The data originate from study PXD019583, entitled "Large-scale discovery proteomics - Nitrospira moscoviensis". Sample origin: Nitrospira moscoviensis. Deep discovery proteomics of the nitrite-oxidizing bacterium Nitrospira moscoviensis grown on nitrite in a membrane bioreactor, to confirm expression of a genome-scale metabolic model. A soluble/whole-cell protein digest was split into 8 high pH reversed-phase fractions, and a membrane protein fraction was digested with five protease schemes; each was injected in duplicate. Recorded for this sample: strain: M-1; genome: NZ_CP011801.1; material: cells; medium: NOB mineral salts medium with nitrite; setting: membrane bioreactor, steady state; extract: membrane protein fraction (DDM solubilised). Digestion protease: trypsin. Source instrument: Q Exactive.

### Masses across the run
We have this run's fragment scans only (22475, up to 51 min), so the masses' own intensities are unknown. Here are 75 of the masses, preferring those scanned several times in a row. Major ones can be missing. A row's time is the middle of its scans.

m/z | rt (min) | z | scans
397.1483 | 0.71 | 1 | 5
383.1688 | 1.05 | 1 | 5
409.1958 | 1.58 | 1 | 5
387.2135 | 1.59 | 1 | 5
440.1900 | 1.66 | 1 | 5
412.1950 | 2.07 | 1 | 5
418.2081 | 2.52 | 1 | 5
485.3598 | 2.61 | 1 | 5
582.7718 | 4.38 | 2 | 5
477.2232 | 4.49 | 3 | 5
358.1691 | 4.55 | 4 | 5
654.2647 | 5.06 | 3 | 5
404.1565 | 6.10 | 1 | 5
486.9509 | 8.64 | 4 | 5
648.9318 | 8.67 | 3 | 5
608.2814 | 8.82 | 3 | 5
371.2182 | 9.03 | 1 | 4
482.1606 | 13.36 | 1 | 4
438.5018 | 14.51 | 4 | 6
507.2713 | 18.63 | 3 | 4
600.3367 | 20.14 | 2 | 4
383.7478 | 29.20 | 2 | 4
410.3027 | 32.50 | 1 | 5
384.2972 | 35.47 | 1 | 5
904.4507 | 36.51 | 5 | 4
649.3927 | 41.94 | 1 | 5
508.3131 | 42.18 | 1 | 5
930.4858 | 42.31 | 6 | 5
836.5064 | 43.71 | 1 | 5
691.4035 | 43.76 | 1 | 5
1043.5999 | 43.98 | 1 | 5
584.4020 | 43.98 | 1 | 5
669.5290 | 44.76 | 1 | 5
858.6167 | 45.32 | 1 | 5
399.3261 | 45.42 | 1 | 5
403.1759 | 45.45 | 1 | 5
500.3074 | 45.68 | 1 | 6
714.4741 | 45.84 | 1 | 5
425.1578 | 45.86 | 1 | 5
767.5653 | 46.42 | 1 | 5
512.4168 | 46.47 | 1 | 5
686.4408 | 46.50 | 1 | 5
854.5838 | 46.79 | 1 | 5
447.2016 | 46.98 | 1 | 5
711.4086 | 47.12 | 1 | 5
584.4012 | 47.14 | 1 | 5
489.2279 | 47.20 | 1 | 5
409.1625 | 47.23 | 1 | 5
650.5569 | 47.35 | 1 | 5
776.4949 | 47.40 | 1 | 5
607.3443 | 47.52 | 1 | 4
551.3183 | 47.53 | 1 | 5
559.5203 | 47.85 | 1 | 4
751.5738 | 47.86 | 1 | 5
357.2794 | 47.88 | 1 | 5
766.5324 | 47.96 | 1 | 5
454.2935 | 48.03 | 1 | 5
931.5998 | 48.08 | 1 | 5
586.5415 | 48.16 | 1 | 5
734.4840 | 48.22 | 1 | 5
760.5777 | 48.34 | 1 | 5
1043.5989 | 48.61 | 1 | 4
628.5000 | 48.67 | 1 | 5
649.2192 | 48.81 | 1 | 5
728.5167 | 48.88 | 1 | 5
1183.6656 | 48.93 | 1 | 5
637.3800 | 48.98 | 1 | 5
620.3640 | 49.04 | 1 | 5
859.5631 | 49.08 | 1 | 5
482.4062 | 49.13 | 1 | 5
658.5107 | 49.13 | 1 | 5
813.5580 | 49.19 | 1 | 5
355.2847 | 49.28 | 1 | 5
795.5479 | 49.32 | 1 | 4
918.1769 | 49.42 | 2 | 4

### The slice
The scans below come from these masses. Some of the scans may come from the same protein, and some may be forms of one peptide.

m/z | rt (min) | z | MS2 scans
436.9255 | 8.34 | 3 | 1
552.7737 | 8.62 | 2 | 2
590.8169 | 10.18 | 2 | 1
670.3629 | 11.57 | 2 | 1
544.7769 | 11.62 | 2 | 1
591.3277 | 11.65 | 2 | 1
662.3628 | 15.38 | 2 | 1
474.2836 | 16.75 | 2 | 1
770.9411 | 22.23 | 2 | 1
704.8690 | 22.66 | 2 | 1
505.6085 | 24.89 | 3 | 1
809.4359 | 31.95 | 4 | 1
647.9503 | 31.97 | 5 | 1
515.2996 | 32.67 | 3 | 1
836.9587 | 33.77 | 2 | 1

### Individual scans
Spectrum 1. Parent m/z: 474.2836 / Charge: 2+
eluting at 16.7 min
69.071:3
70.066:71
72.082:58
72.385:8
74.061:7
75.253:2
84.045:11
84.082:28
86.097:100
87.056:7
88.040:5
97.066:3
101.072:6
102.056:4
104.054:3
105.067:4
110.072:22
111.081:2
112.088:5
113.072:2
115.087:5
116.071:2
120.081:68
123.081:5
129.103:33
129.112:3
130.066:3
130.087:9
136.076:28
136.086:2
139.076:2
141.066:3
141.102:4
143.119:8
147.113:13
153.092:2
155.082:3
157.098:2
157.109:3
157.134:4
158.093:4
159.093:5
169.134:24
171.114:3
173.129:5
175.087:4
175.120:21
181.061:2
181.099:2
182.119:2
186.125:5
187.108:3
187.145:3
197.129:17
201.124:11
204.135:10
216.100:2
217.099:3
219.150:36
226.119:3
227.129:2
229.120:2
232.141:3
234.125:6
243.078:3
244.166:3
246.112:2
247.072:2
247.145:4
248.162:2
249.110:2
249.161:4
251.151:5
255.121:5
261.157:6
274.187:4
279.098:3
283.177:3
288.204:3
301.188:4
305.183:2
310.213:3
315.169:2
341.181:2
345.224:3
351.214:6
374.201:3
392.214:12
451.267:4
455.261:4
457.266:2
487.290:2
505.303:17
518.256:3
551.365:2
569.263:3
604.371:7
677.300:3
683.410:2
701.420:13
Marked peaks:
m/z 147.113: y1
m/z 248.162: y2
m/z 305.183: y3
m/z 392.214: y4
m/z 505.303: y5
m/z 604.371: y6
m/z 701.420: y7
m/z 351.214: y7^2
m/z 247.145: b2
m/z 129.103: y1-18
m/z 130.087: y1-17
m/z 374.201: y4-18
m/z 487.290: y5-18
m/z 683.410: y7-18
m/z 219.150: a2
m/z 169.134: int. VP-28
m/z 173.129: int. IS-28
m/z 197.129: int. VP
m/z 201.124: int. IS
m/z 310.213: int. PVI
m/z 70.066: P immonium
m/z 72.082: V immonium
m/z 74.061: T immonium
m/z 84.082: K-17 immonium
m/z 86.097: L/I immonium
m/z 120.081: F immonium
Top hit: FVPVISGTK
Estimated confidence: firm
Source protein: CBS domain-containing protein (NITMOv2_1028, A0A0K2G9D0)

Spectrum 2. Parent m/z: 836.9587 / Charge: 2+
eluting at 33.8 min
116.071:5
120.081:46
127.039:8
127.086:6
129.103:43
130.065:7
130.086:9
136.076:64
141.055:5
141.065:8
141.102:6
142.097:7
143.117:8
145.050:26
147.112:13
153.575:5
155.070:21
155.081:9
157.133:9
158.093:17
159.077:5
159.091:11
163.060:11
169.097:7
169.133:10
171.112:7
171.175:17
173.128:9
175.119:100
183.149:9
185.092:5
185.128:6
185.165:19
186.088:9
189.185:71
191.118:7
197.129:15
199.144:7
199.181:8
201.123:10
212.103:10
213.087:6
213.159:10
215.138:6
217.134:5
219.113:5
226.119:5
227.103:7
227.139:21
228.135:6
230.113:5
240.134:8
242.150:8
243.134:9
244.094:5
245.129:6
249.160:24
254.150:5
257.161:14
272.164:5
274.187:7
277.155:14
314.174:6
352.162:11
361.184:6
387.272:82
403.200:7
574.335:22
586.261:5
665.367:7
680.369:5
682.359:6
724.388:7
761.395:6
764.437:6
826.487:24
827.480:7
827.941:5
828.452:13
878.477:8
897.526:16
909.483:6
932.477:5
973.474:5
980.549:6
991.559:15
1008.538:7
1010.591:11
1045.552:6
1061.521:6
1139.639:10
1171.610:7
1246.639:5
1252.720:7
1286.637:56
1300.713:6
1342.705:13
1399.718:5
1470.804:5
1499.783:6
Marked peaks:
m/z 175.119: y1
m/z 274.187: y2
m/z 387.272: y3
m/z 665.367: y5
m/z 764.437: y6
m/z 878.477: y7
m/z 991.559: y8
m/z 574.335: y9^2
m/z 680.369: y11^2
m/z 227.139: b2
m/z 314.174: b3
m/z 682.359: b6
m/z 909.483: b8
m/z 1008.538: b9
m/z 1171.610: b10
m/z 1286.637: b11
m/z 1399.718: b12
m/z 158.093: y1-17
m/z 257.161: y2-17
m/z 1342.705: y11-17
m/z 199.144: a2
m/z 980.549: a9
m/z 827.941: precursor-18^2
m/z 828.452: precursor-17^2
m/z 136.076: Y immonium
Top hit: [Formyl]-VVSPDRLNVYDIVR
Estimated confidence: good
Source protein: Large ribosomal subunit protein uL4 (rplD, A0A0K2G9L7)

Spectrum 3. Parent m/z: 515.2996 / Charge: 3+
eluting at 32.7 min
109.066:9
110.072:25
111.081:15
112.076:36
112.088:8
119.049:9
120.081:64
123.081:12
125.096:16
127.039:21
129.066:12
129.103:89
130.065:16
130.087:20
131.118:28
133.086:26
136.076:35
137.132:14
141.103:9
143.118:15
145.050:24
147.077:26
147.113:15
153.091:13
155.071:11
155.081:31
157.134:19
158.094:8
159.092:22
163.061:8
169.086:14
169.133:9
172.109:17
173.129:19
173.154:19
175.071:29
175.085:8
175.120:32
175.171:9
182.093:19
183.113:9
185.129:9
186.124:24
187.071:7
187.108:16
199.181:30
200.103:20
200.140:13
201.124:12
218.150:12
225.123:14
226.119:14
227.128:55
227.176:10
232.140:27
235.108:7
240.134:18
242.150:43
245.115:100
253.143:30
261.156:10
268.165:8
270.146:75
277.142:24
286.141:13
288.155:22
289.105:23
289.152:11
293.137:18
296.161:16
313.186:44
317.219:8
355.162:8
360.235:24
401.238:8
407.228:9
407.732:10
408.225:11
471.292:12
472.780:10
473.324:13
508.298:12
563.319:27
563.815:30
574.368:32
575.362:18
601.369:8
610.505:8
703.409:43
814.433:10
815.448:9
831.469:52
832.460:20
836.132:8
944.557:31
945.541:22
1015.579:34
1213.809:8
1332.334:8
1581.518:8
Marked peaks:
m/z 175.120: y1
m/z 232.140: y2
m/z 360.235: y3
m/z 473.324: y4
m/z 574.368: y5
m/z 703.409: y6
m/z 831.469: y7
m/z 944.557: y8
m/z 472.780: y8^2
m/z 508.298: y9^2
m/z 175.071: b2
m/z 288.155: b3
m/z 401.238: b4
m/z 158.094: y1-17
m/z 172.109: y3-17^2
m/z 407.228: y7-18^2
m/z 563.319: y10-18^2
m/z 563.815: y10-17^2
m/z 270.146: b3-18
m/z 147.077: a2
m/z 313.186: int. LQA
m/z 112.088: R-17 immonium
Top hit: SSLLQALQETIKGR
Estimated confidence: firm
Source protein: HigA2-like helix-turn-helix domain-containing protein (NITMOv2_4364, A0A0K2GIG5)

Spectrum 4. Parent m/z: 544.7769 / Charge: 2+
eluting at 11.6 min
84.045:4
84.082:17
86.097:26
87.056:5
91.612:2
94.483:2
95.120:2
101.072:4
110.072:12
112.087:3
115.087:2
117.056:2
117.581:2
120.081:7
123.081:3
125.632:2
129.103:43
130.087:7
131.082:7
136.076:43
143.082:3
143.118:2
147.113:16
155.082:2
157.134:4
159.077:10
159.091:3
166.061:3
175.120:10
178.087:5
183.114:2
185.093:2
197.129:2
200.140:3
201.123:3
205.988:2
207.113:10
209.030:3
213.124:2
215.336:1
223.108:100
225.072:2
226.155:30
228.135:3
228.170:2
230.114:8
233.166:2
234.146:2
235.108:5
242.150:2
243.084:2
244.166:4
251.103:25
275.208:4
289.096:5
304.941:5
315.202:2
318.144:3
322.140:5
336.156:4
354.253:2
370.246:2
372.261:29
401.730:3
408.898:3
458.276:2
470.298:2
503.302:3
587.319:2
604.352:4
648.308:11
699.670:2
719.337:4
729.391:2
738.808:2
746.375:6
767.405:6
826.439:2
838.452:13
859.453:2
Marked peaks:
m/z 147.113: y1
m/z 275.208: y2
m/z 372.261: y3
m/z 503.302: y4
m/z 604.352: y5
m/z 838.452: y7
m/z 251.103: b2
m/z 322.140: b3
m/z 129.103: y1-18
m/z 130.087: y1-17
m/z 354.253: y3-18
m/z 587.319: y5-17
m/z 223.108: a2
m/z 207.113: int. YA-28
m/z 226.155: int. PK
m/z 235.108: int. YA
m/z 318.144: int. AYT-18
m/z 336.156: int. AYT
m/z 84.082: K-17 immonium
m/z 136.076: Y immonium
Top hit: SYAYTMPKK
Estimated confidence: firm
Source protein: Large ribosomal subunit protein uL4 (rplD, A0A0K2G9L7)

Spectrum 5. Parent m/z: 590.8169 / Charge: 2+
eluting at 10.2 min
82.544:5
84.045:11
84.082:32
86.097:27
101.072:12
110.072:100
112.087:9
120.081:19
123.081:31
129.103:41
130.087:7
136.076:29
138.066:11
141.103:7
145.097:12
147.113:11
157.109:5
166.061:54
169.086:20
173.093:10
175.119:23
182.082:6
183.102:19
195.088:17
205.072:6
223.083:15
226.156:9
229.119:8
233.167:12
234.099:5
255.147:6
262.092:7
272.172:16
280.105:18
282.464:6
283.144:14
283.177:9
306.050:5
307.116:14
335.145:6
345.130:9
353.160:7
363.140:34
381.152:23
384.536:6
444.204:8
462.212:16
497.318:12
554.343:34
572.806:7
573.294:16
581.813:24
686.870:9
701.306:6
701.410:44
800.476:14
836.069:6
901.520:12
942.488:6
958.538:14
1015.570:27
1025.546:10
Marked peaks:
m/z 175.119: y1
m/z 272.172: y2
m/z 497.318: y4
m/z 554.343: y5
m/z 701.410: y6
m/z 800.476: y7
m/z 901.520: y8
m/z 1015.570: y10
m/z 166.061: b1
m/z 223.083: b2
m/z 280.105: b3
m/z 381.152: b4
m/z 157.109: y1-18
m/z 255.147: y2-17
m/z 205.072: b2-18
m/z 262.092: b3-18
m/z 363.140: b4-18
m/z 462.212: b5-18
m/z 138.066: a1
m/z 195.088: a2
m/z 353.160: a4
m/z 581.813: precursor-18^2
m/z 226.156: int. PK
m/z 283.177: int. GPK
m/z 84.082: K-17 immonium
m/z 110.072: H immonium
m/z 112.087: R-17 immonium
m/z 120.081: F immonium
Top hit: [Formyl]-HGGTVFGPKPR
Estimated confidence: good
Source protein: Large ribosomal subunit protein uL4 (rplD, A0A0K2G9L7)

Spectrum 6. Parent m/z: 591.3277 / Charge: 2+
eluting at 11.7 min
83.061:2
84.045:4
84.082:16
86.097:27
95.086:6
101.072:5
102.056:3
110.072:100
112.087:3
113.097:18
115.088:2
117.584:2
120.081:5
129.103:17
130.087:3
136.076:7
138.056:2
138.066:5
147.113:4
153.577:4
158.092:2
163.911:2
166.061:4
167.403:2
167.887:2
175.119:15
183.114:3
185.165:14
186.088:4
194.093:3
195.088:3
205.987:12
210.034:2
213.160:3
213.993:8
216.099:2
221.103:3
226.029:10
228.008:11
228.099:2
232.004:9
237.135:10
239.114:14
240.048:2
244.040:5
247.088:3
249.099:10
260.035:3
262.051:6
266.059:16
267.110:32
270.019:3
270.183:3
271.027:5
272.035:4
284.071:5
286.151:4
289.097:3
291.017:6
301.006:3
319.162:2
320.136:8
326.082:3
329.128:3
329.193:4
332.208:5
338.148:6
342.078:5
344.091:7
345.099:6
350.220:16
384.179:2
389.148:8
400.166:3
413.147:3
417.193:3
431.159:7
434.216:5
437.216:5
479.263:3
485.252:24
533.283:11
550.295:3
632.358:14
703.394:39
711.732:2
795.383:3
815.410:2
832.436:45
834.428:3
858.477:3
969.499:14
Marked peaks:
m/z 175.119: y1
m/z 434.216: y3
m/z 533.283: y4
m/z 632.358: y5
m/z 703.394: y6
m/z 832.436: y7
m/z 969.499: y8
m/z 485.252: y8^2
m/z 213.160: b2
m/z 350.220: b3
m/z 479.263: b4
m/z 550.295: b5
m/z 158.092: y1-17
m/z 286.151: y2-17
m/z 417.193: y3-17
m/z 815.410: y7-17
m/z 332.208: b3-18
m/z 185.165: a2
m/z 237.135: int. VH
m/z 239.114: int. HE-28
m/z 249.099: int. HE-18
m/z 267.110: int. HE
m/z 270.183: int. AVV
m/z 320.136: int. HEA-18
m/z 338.148: int. HEA
m/z 437.216: int. VHEA
m/z 84.045: E-18 immonium
m/z 86.097: L/I immonium
m/z 101.072: Q immonium
m/z 102.056: E immonium
m/z 110.072: H immonium
m/z 112.087: R-17 immonium
Top hit: LVHEAVVMQR
Estimated confidence: firm
Source protein: Large ribosomal subunit protein uL4 (rplD, A0A0K2G9L7)

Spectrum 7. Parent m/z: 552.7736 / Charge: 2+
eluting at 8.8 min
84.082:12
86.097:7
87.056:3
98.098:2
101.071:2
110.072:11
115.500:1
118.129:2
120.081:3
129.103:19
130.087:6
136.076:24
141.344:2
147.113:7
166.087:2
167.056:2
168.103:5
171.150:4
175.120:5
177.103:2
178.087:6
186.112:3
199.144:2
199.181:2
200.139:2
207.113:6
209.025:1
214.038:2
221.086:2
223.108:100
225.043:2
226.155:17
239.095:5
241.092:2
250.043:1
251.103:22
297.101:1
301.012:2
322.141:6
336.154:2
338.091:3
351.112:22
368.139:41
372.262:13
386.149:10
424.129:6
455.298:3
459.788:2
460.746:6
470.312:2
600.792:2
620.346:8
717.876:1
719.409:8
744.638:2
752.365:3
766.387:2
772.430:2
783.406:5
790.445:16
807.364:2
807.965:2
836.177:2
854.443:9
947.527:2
Relative to scan 4, the neutral mass is about 15.99 Da heavier. The peaks in common include that scan's b2, b3, y1 and y3. Shifted by that mass: scan 4's y5 to 620.346, y7 to 854.443.
Marked peaks:
m/z 147.113: y1
m/z 372.262: y3
m/z 620.346: y5
m/z 783.406: y6
m/z 854.443: y7
m/z 251.103: b2
m/z 322.141: b3
m/z 129.103: y1-18
m/z 130.087: y1-17
m/z 455.298: y4-64
m/z 719.409: y6-64
m/z 766.387: y6-17
m/z 790.445: y7-64
m/z 223.108: a2
m/z 226.155: int. PK
m/z 336.154: int. AYT
m/z 84.082: K-17 immonium
m/z 136.076: Y immonium
Top hit: SYAYTM[Oxidation]PKK
Estimated confidence: firm
Source protein: Large ribosomal subunit protein uL4 (rplD, A0A0K2G9L7)

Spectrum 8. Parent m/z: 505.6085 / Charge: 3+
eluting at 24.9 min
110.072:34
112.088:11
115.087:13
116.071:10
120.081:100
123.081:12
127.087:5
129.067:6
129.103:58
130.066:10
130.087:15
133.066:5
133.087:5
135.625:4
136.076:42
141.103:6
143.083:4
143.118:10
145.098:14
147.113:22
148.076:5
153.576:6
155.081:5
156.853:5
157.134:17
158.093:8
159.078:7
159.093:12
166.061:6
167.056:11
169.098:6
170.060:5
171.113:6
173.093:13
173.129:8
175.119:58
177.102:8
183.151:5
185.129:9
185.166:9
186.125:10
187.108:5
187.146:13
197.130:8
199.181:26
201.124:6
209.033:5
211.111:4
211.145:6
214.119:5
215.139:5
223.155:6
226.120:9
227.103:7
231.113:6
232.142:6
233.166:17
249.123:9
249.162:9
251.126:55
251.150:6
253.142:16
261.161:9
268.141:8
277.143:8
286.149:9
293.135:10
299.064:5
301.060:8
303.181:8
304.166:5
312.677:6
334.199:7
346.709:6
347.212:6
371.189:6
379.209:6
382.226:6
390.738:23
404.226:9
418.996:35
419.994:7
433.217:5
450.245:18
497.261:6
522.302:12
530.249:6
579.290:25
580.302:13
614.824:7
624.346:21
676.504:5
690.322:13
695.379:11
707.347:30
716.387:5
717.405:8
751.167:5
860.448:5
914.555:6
Marked peaks:
m/z 175.119: y1
m/z 303.181: y2
m/z 450.245: y3
m/z 579.290: y4
m/z 707.347: y5
m/z 268.141: b2
m/z 624.346: b5
m/z 312.677: b5^2
m/z 695.379: b6
m/z 158.093: y1-17
m/z 286.149: y2-17
m/z 433.217: y3-17
m/z 690.322: y5-17
m/z 304.166: b5-17^2
m/z 112.088: R-17 immonium
m/z 120.081: F immonium
Top hit: [Gln->pyro-Glu]-QRLKDALQEFQR
Estimated confidence: firm
Source protein: Uncharacterized protein (NITMOv2_4135, A0A0K2GIS9)

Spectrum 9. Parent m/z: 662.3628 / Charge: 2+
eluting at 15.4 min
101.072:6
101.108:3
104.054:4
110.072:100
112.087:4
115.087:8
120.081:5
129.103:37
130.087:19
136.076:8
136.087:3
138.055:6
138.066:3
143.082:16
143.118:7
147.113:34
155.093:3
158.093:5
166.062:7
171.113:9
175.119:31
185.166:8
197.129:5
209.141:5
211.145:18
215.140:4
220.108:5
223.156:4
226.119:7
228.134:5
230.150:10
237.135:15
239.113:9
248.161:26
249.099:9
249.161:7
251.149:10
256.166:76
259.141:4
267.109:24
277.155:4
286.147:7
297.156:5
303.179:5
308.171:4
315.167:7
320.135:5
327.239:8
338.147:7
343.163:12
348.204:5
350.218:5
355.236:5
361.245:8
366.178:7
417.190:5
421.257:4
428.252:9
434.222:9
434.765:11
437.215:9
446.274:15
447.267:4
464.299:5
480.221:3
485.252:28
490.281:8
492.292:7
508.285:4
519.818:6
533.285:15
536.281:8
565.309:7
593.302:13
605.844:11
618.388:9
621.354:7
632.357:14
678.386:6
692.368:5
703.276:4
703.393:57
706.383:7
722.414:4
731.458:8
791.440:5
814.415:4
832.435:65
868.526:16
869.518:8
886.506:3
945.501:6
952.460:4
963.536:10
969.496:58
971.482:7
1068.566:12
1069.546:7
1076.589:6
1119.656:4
Relative to scan 6, the neutral mass is about 142.07 Da heavier. Recurring here: scan 6's y1, y3, y4, y5, y6, y7, y8 and y8^2. Moved by the same mass: scan 6's b2 to 355.236 (b4 here), b3 to 492.292 (b5 here), b5 to 692.368 (b7 here).
Marked peaks:
m/z 175.119: y1
m/z 303.179: y2
m/z 434.222: y3
m/z 533.285: y4
m/z 632.357: y5
m/z 703.393: y6
m/z 832.435: y7
m/z 969.496: y8
m/z 485.252: y8^2
m/z 1068.566: y9
m/z 143.082: b2
m/z 256.166: b3
m/z 355.236: b4
m/z 492.292: b5
m/z 692.368: b7
m/z 791.440: b8
m/z 158.093: y1-17
m/z 417.190: y3-17
m/z 952.460: y8-17
m/z 115.087: a2
m/z 327.239: a4
m/z 464.299: a5
m/z 209.141: int. VH-28
m/z 237.135: int. VH
m/z 239.113: int. HE-28
m/z 249.099: int. HE-18
m/z 267.109: int. HE
m/z 320.135: int. HEA-18
m/z 338.147: int. HEA
m/z 350.218: int. LVH
m/z 366.178: int. VHE
m/z 421.257: int. ALVH
m/z 437.215: int. VHEA
m/z 101.072: Q immonium
m/z 104.054: M immonium
m/z 110.072: H immonium
m/z 112.087: R-17 immonium
Top hit: AALVHEAVVMQR
Estimated confidence: firm
Source protein: Large ribosomal subunit protein uL4 (rplD, A0A0K2G9L7)
Apparently also in the isolation window: IGDGIHLKEITK (2+), giving y1 147.113, b2 171.113, y2 248.161, b4 343.163, y3 361.245, b6 593.302, y5 618.388, y7 868.526

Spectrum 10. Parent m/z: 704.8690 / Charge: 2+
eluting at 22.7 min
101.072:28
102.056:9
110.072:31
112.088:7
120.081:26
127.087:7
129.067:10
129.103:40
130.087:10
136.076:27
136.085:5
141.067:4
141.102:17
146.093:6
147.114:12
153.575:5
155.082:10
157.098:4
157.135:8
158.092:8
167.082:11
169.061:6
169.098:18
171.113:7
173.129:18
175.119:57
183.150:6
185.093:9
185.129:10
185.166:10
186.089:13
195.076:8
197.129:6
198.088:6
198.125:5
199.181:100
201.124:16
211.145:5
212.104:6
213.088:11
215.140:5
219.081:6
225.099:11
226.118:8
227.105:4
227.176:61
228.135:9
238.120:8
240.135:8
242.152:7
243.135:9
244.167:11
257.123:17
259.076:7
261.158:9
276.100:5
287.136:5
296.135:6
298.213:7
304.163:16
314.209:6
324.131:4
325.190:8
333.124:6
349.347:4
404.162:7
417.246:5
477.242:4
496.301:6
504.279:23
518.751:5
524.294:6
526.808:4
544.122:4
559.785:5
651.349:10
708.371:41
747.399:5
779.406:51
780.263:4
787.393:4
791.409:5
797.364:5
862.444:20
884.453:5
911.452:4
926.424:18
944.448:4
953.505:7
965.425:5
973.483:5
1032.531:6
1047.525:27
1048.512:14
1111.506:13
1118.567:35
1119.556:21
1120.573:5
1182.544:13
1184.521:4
Marked peaks:
m/z 175.119: y1
m/z 304.163: y2
m/z 417.246: y3
m/z 504.279: y4
m/z 651.349: y5
m/z 708.371: y6
m/z 779.406: y7
m/z 1111.506: y10
m/z 1182.544: y11
m/z 227.176: b2
m/z 298.213: b3
m/z 158.092: y1-17
m/z 287.136: y2-17
m/z 862.444: y8-64
m/z 518.751: y9-18^2
m/z 1047.525: y10-64
m/z 1118.567: y11-64
m/z 199.181: a2
m/z 242.152: int. LAG
m/z 257.123: int. AGQ
m/z 276.100: int. M[Oxidation]AG
m/z 333.124: int. GQM[Oxidation]
m/z 404.162: int. AGQM[Oxidation]
m/z 101.072: Q immonium
m/z 102.056: E immonium
m/z 112.088: R-17 immonium
m/z 120.081: F immonium
Top hit: LLAGQM[Oxidation]AGFSIER
Estimated confidence: firm
Source protein: HigA2-like helix-turn-helix domain-containing protein (NITMOv2_4364, A0A0K2GIG5)

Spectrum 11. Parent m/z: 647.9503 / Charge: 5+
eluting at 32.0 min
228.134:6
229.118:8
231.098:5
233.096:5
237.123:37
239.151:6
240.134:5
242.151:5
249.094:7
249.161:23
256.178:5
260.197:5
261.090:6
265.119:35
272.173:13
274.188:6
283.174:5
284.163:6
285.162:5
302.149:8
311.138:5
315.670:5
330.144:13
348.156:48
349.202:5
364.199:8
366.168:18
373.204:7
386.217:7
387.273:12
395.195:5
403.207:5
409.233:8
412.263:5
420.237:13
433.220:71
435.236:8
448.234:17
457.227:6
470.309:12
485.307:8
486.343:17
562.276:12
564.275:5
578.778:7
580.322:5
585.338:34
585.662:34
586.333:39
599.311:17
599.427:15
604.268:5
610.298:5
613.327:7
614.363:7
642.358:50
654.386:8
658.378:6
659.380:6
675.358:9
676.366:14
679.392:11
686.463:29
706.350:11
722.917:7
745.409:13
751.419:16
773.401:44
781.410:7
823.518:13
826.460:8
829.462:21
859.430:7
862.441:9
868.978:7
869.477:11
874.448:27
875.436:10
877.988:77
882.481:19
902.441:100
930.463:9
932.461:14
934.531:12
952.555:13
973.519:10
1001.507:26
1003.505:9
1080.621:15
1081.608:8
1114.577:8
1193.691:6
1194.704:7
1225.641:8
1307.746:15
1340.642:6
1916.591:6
Marked peaks:
m/z 274.188: y2
m/z 387.273: y3
m/z 486.343: y4
m/z 599.427: y5
m/z 686.463: y6
m/z 823.518: y7
m/z 412.263: y7^2
m/z 952.555: y8
m/z 1080.621: y9
m/z 1307.746: y11
m/z 654.386: y11^2
m/z 751.419: y13^2
m/z 829.462: y15^2
m/z 877.988: y16^2
m/z 585.662: y16^3
m/z 934.531: y17^2
m/z 256.178: b2
m/z 470.309: b4
m/z 585.338: b5
m/z 642.358: b6
m/z 773.401: b7
m/z 902.441: b8
m/z 1001.507: b9
m/z 868.978: y16-18^2
m/z 869.477: y16-17^2
m/z 239.151: b2-17
m/z 614.363: a6
m/z 745.409: a7
m/z 874.448: a8
m/z 973.519: a9
m/z 228.134: int. NL
m/z 229.118: int. EV
m/z 233.096: int. ME-28
m/z 237.123: int. TY-28
m/z 242.151: int. LQ
m/z 261.090: int. ME
m/z 265.119: int. TY
m/z 348.156: int. TTY-18
m/z 366.168: int. TTY
m/z 448.234: int. PGVGH
m/z 562.276: int. PGVGHN
Top hit: VRLTN[Deamidated]GMEVTTYIPGVGHNLQEHSIVLVR isolated at M+2
Estimated confidence: good
Source protein: Small ribosomal subunit protein uS12 (rpsL, A0A0K2G9T8)

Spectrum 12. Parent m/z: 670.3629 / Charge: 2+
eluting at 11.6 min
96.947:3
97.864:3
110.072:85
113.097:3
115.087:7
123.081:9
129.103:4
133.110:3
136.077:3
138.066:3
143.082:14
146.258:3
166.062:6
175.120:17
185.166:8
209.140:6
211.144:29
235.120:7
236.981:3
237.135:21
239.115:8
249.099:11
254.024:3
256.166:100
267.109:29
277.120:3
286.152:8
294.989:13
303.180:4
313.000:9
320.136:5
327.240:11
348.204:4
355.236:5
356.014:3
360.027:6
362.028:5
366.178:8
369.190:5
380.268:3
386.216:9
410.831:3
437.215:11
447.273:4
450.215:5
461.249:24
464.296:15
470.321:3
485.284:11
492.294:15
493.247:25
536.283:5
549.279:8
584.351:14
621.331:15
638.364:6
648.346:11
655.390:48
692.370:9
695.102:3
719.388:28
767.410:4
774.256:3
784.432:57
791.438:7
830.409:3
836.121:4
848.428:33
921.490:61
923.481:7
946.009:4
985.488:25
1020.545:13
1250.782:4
Compared with scan 9, this peptide measures about 16.00 Da heavier. Shared peaks include scan 9's b2, b3, b4, b5, b7, b8, y1 and y2. Shifted by that mass: scan 9's y3 to 450.215, y4 to 549.279, y5 to 648.346, y6 to 719.388, y7 to 848.428.
Marked peaks:
m/z 175.120: y1
m/z 303.180: y2
m/z 450.215: y3
m/z 549.279: y4
m/z 648.346: y5
m/z 719.388: y6
m/z 848.428: y7
m/z 985.488: y8
m/z 493.247: y8^2
m/z 143.082: b2
m/z 256.166: b3
m/z 355.236: b4
m/z 492.294: b5
m/z 621.331: b6
m/z 692.370: b7
m/z 791.438: b8
m/z 286.152: y2-17
m/z 386.216: y3-64
m/z 485.284: y4-64
m/z 584.351: y5-64
m/z 655.390: y6-64
m/z 784.432: y7-64
m/z 830.409: y7-18
m/z 921.490: y8-64
m/z 461.249: y8-64^2
m/z 115.087: a2
m/z 327.240: a4
m/z 464.296: a5
m/z 638.364: precursor-64^2
m/z 209.140: int. VH-28
m/z 237.135: int. VH
m/z 239.115: int. HE-28
m/z 249.099: int. HE-18
m/z 267.109: int. HE
m/z 366.178: int. VHE
m/z 437.215: int. VHEA
m/z 110.072: H immonium
Top hit: AALVHEAVVM[Oxidation]QR
Estimated confidence: firm
Source protein: Large ribosomal subunit protein uL4 (rplD, A0A0K2G9L7)

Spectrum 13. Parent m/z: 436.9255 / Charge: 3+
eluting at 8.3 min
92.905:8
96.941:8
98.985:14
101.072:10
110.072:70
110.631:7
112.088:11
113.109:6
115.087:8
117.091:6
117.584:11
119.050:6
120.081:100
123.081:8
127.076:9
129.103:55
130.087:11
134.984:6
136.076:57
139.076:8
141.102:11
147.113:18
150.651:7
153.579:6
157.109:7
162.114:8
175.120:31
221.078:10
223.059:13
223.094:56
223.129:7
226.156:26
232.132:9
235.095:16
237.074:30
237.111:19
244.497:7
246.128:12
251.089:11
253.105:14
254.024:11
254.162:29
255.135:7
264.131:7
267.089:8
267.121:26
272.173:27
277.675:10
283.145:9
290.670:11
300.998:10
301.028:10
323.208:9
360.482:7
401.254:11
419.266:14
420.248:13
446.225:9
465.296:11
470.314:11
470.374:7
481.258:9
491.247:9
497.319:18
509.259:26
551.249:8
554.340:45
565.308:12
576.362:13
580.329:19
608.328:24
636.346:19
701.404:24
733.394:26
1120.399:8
Marked peaks:
m/z 175.120: y1
m/z 565.308: y4
m/z 636.346: y5
m/z 733.394: y6
m/z 254.162: b2
m/z 576.362: b5
m/z 157.109: y1-18
m/z 101.072: Q immonium
m/z 112.088: R-17 immonium
m/z 136.076: Y immonium
Top hit: RPPPKPAQVYR
Estimated confidence: good
Source protein: CBS domain-containing protein (NITMOv2_1028, A0A0K2G9D0)

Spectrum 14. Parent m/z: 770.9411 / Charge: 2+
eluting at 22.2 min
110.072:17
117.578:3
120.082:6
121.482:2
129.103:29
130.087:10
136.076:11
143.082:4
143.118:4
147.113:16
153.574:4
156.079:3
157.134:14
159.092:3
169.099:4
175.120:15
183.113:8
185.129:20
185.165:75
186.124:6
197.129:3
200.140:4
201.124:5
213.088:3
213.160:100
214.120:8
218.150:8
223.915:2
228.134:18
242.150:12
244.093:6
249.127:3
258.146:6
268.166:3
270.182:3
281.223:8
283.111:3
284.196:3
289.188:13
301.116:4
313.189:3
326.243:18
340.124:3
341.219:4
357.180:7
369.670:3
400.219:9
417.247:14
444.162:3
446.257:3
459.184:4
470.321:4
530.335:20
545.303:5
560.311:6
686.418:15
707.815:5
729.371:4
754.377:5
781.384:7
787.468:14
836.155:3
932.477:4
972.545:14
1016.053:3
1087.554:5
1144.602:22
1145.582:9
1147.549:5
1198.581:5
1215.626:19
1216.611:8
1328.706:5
Marked peaks:
m/z 147.113: y1
m/z 218.150: y2
m/z 289.188: y3
m/z 417.247: y4
m/z 530.335: y5
m/z 686.418: y7
m/z 787.468: y8
m/z 972.545: y10
m/z 1087.554: y11
m/z 1144.602: y12
m/z 1215.626: y13
m/z 1328.706: y14
m/z 213.160: b2
m/z 326.243: b3
m/z 129.103: y1-18
m/z 130.087: y1-17
m/z 200.140: y2-18
m/z 201.124: y2-17
m/z 400.219: y4-17
m/z 185.165: a2
m/z 143.082: int. AA
m/z 157.134: int. IA-28
m/z 185.129: int. IA
m/z 242.150: int. LQ
m/z 244.093: int. AGD
m/z 258.146: int. TGV
m/z 270.182: int. GVL
m/z 284.196: int. VIA
m/z 301.116: int. DGQ
m/z 313.189: int. LQA
m/z 341.219: int. VLQ
m/z 357.180: int. IAGD
Top hit: LVIAGDGQTGVLQAAK
Estimated confidence: firm
Source protein: Large ribosomal subunit protein uL4 (rplD, A0A0K2G9L7)

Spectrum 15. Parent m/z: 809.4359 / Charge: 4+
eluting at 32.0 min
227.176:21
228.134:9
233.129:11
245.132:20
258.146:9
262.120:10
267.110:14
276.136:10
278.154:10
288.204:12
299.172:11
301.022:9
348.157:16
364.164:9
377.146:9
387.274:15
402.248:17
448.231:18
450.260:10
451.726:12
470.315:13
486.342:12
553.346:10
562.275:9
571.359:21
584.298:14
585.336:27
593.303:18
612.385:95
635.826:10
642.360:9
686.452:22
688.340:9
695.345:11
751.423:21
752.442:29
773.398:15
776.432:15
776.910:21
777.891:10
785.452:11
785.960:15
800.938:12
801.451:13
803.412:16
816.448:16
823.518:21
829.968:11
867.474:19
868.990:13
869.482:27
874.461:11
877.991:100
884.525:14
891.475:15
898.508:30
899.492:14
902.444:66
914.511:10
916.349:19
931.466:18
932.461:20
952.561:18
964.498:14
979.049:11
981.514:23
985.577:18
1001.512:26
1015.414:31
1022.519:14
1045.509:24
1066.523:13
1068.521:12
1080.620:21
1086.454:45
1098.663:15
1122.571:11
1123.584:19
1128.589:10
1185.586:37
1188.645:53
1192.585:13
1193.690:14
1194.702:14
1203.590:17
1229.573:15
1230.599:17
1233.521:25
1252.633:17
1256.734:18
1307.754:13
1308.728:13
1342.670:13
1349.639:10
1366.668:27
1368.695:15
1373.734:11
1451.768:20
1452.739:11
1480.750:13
Marked peaks:
m/z 387.274: y3
m/z 486.342: y4
m/z 686.452: y6
m/z 823.518: y7
m/z 952.561: y8
m/z 1080.620: y9
m/z 1193.690: y10
m/z 1307.754: y11
m/z 751.423: y13^2
m/z 877.991: y16^2
m/z 470.315: b4
m/z 585.336: b5
m/z 642.360: b6
m/z 773.398: b7
m/z 902.444: b8
m/z 451.726: b8^2
m/z 1001.512: b9
m/z 1366.668: b12
m/z 868.990: y16-18^2
m/z 869.482: y16-17^2
m/z 1185.586: b11-18
m/z 593.303: b11-18^2
m/z 1349.639: b12-17
m/z 448.231: int. PGVGH
m/z 562.275: int. PGVGHN
m/z 1194.702: y10 iso1
Top hit: VRLTN[Deamidated]GMEVTTYIPGVGHNLQEHSIVLVR isolated at M+1
Estimated confidence: good
Source protein: Small ribosomal subunit protein uS12 (rpsL, A0A0K2G9T8)

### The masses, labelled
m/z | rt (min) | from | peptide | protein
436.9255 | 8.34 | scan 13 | RPPPKPAQVYR | CBS domain-containing protein (A0A0K2G9D0)
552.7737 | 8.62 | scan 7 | SYAYTM[Oxidation]PKK | rplD
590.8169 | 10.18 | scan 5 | [Formyl]-HGGTVFGPKPR | rplD
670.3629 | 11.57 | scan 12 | AALVHEAVVM[Oxidation]QR | rplD
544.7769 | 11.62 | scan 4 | SYAYTMPKK | rplD
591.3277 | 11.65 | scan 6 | LVHEAVVMQR | rplD
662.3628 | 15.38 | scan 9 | AALVHEAVVMQR | rplD
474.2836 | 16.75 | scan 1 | FVPVISGTK | CBS domain-containing protein (A0A0K2G9D0)
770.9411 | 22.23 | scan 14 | LVIAGDGQTGVLQAAK | rplD
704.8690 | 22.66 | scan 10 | LLAGQM[Oxidation]AGFSIER | HigA2-like helix-turn-helix domain-containing protein (A0A0K2GIG5)
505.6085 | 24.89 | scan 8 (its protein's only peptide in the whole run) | [Gln->pyro-Glu]-QRLKDALQEFQR | Uncharacterized protein (A0A0K2GIS9) (rests on one peptide)
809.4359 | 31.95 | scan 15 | VRLTN[Deamidated]GMEVTTYIPGVGHNLQEHSIVLVR isolated at M+1 | rpsL
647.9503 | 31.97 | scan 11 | VRLTN[Deamidated]GMEVTTYIPGVGHNLQEHSIVLVR isolated at M+2 | rpsL
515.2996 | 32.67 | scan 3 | SSLLQALQETIKGR | HigA2-like helix-turn-helix domain-containing protein (A0A0K2GIG5)
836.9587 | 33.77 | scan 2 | [Formyl]-VVSPDRLNVYDIVR | rplD

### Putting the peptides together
- Scans 1 and 13: 2 peptides of CBS domain-containing protein (NITMOv2_1028, A0A0K2G9D0). These scans cover residues 404-412 and 780-790 of its 885 residues.
- Scans 2, 4, 5, 6, 7, 9, 12 and 14: 6 peptides of Large ribosomal subunit protein uL4 (rplD, A0A0K2G9L7). These scans cover residues 30-41, 85-104, 153-168 and 175-188 of its 207 residues.
- Scans 3 and 10: 2 peptides of HigA2-like helix-turn-helix domain-containing protein (NITMOv2_4364, A0A0K2GIG5). These scans cover residues 31-44 and 65-77 of its 117 residues.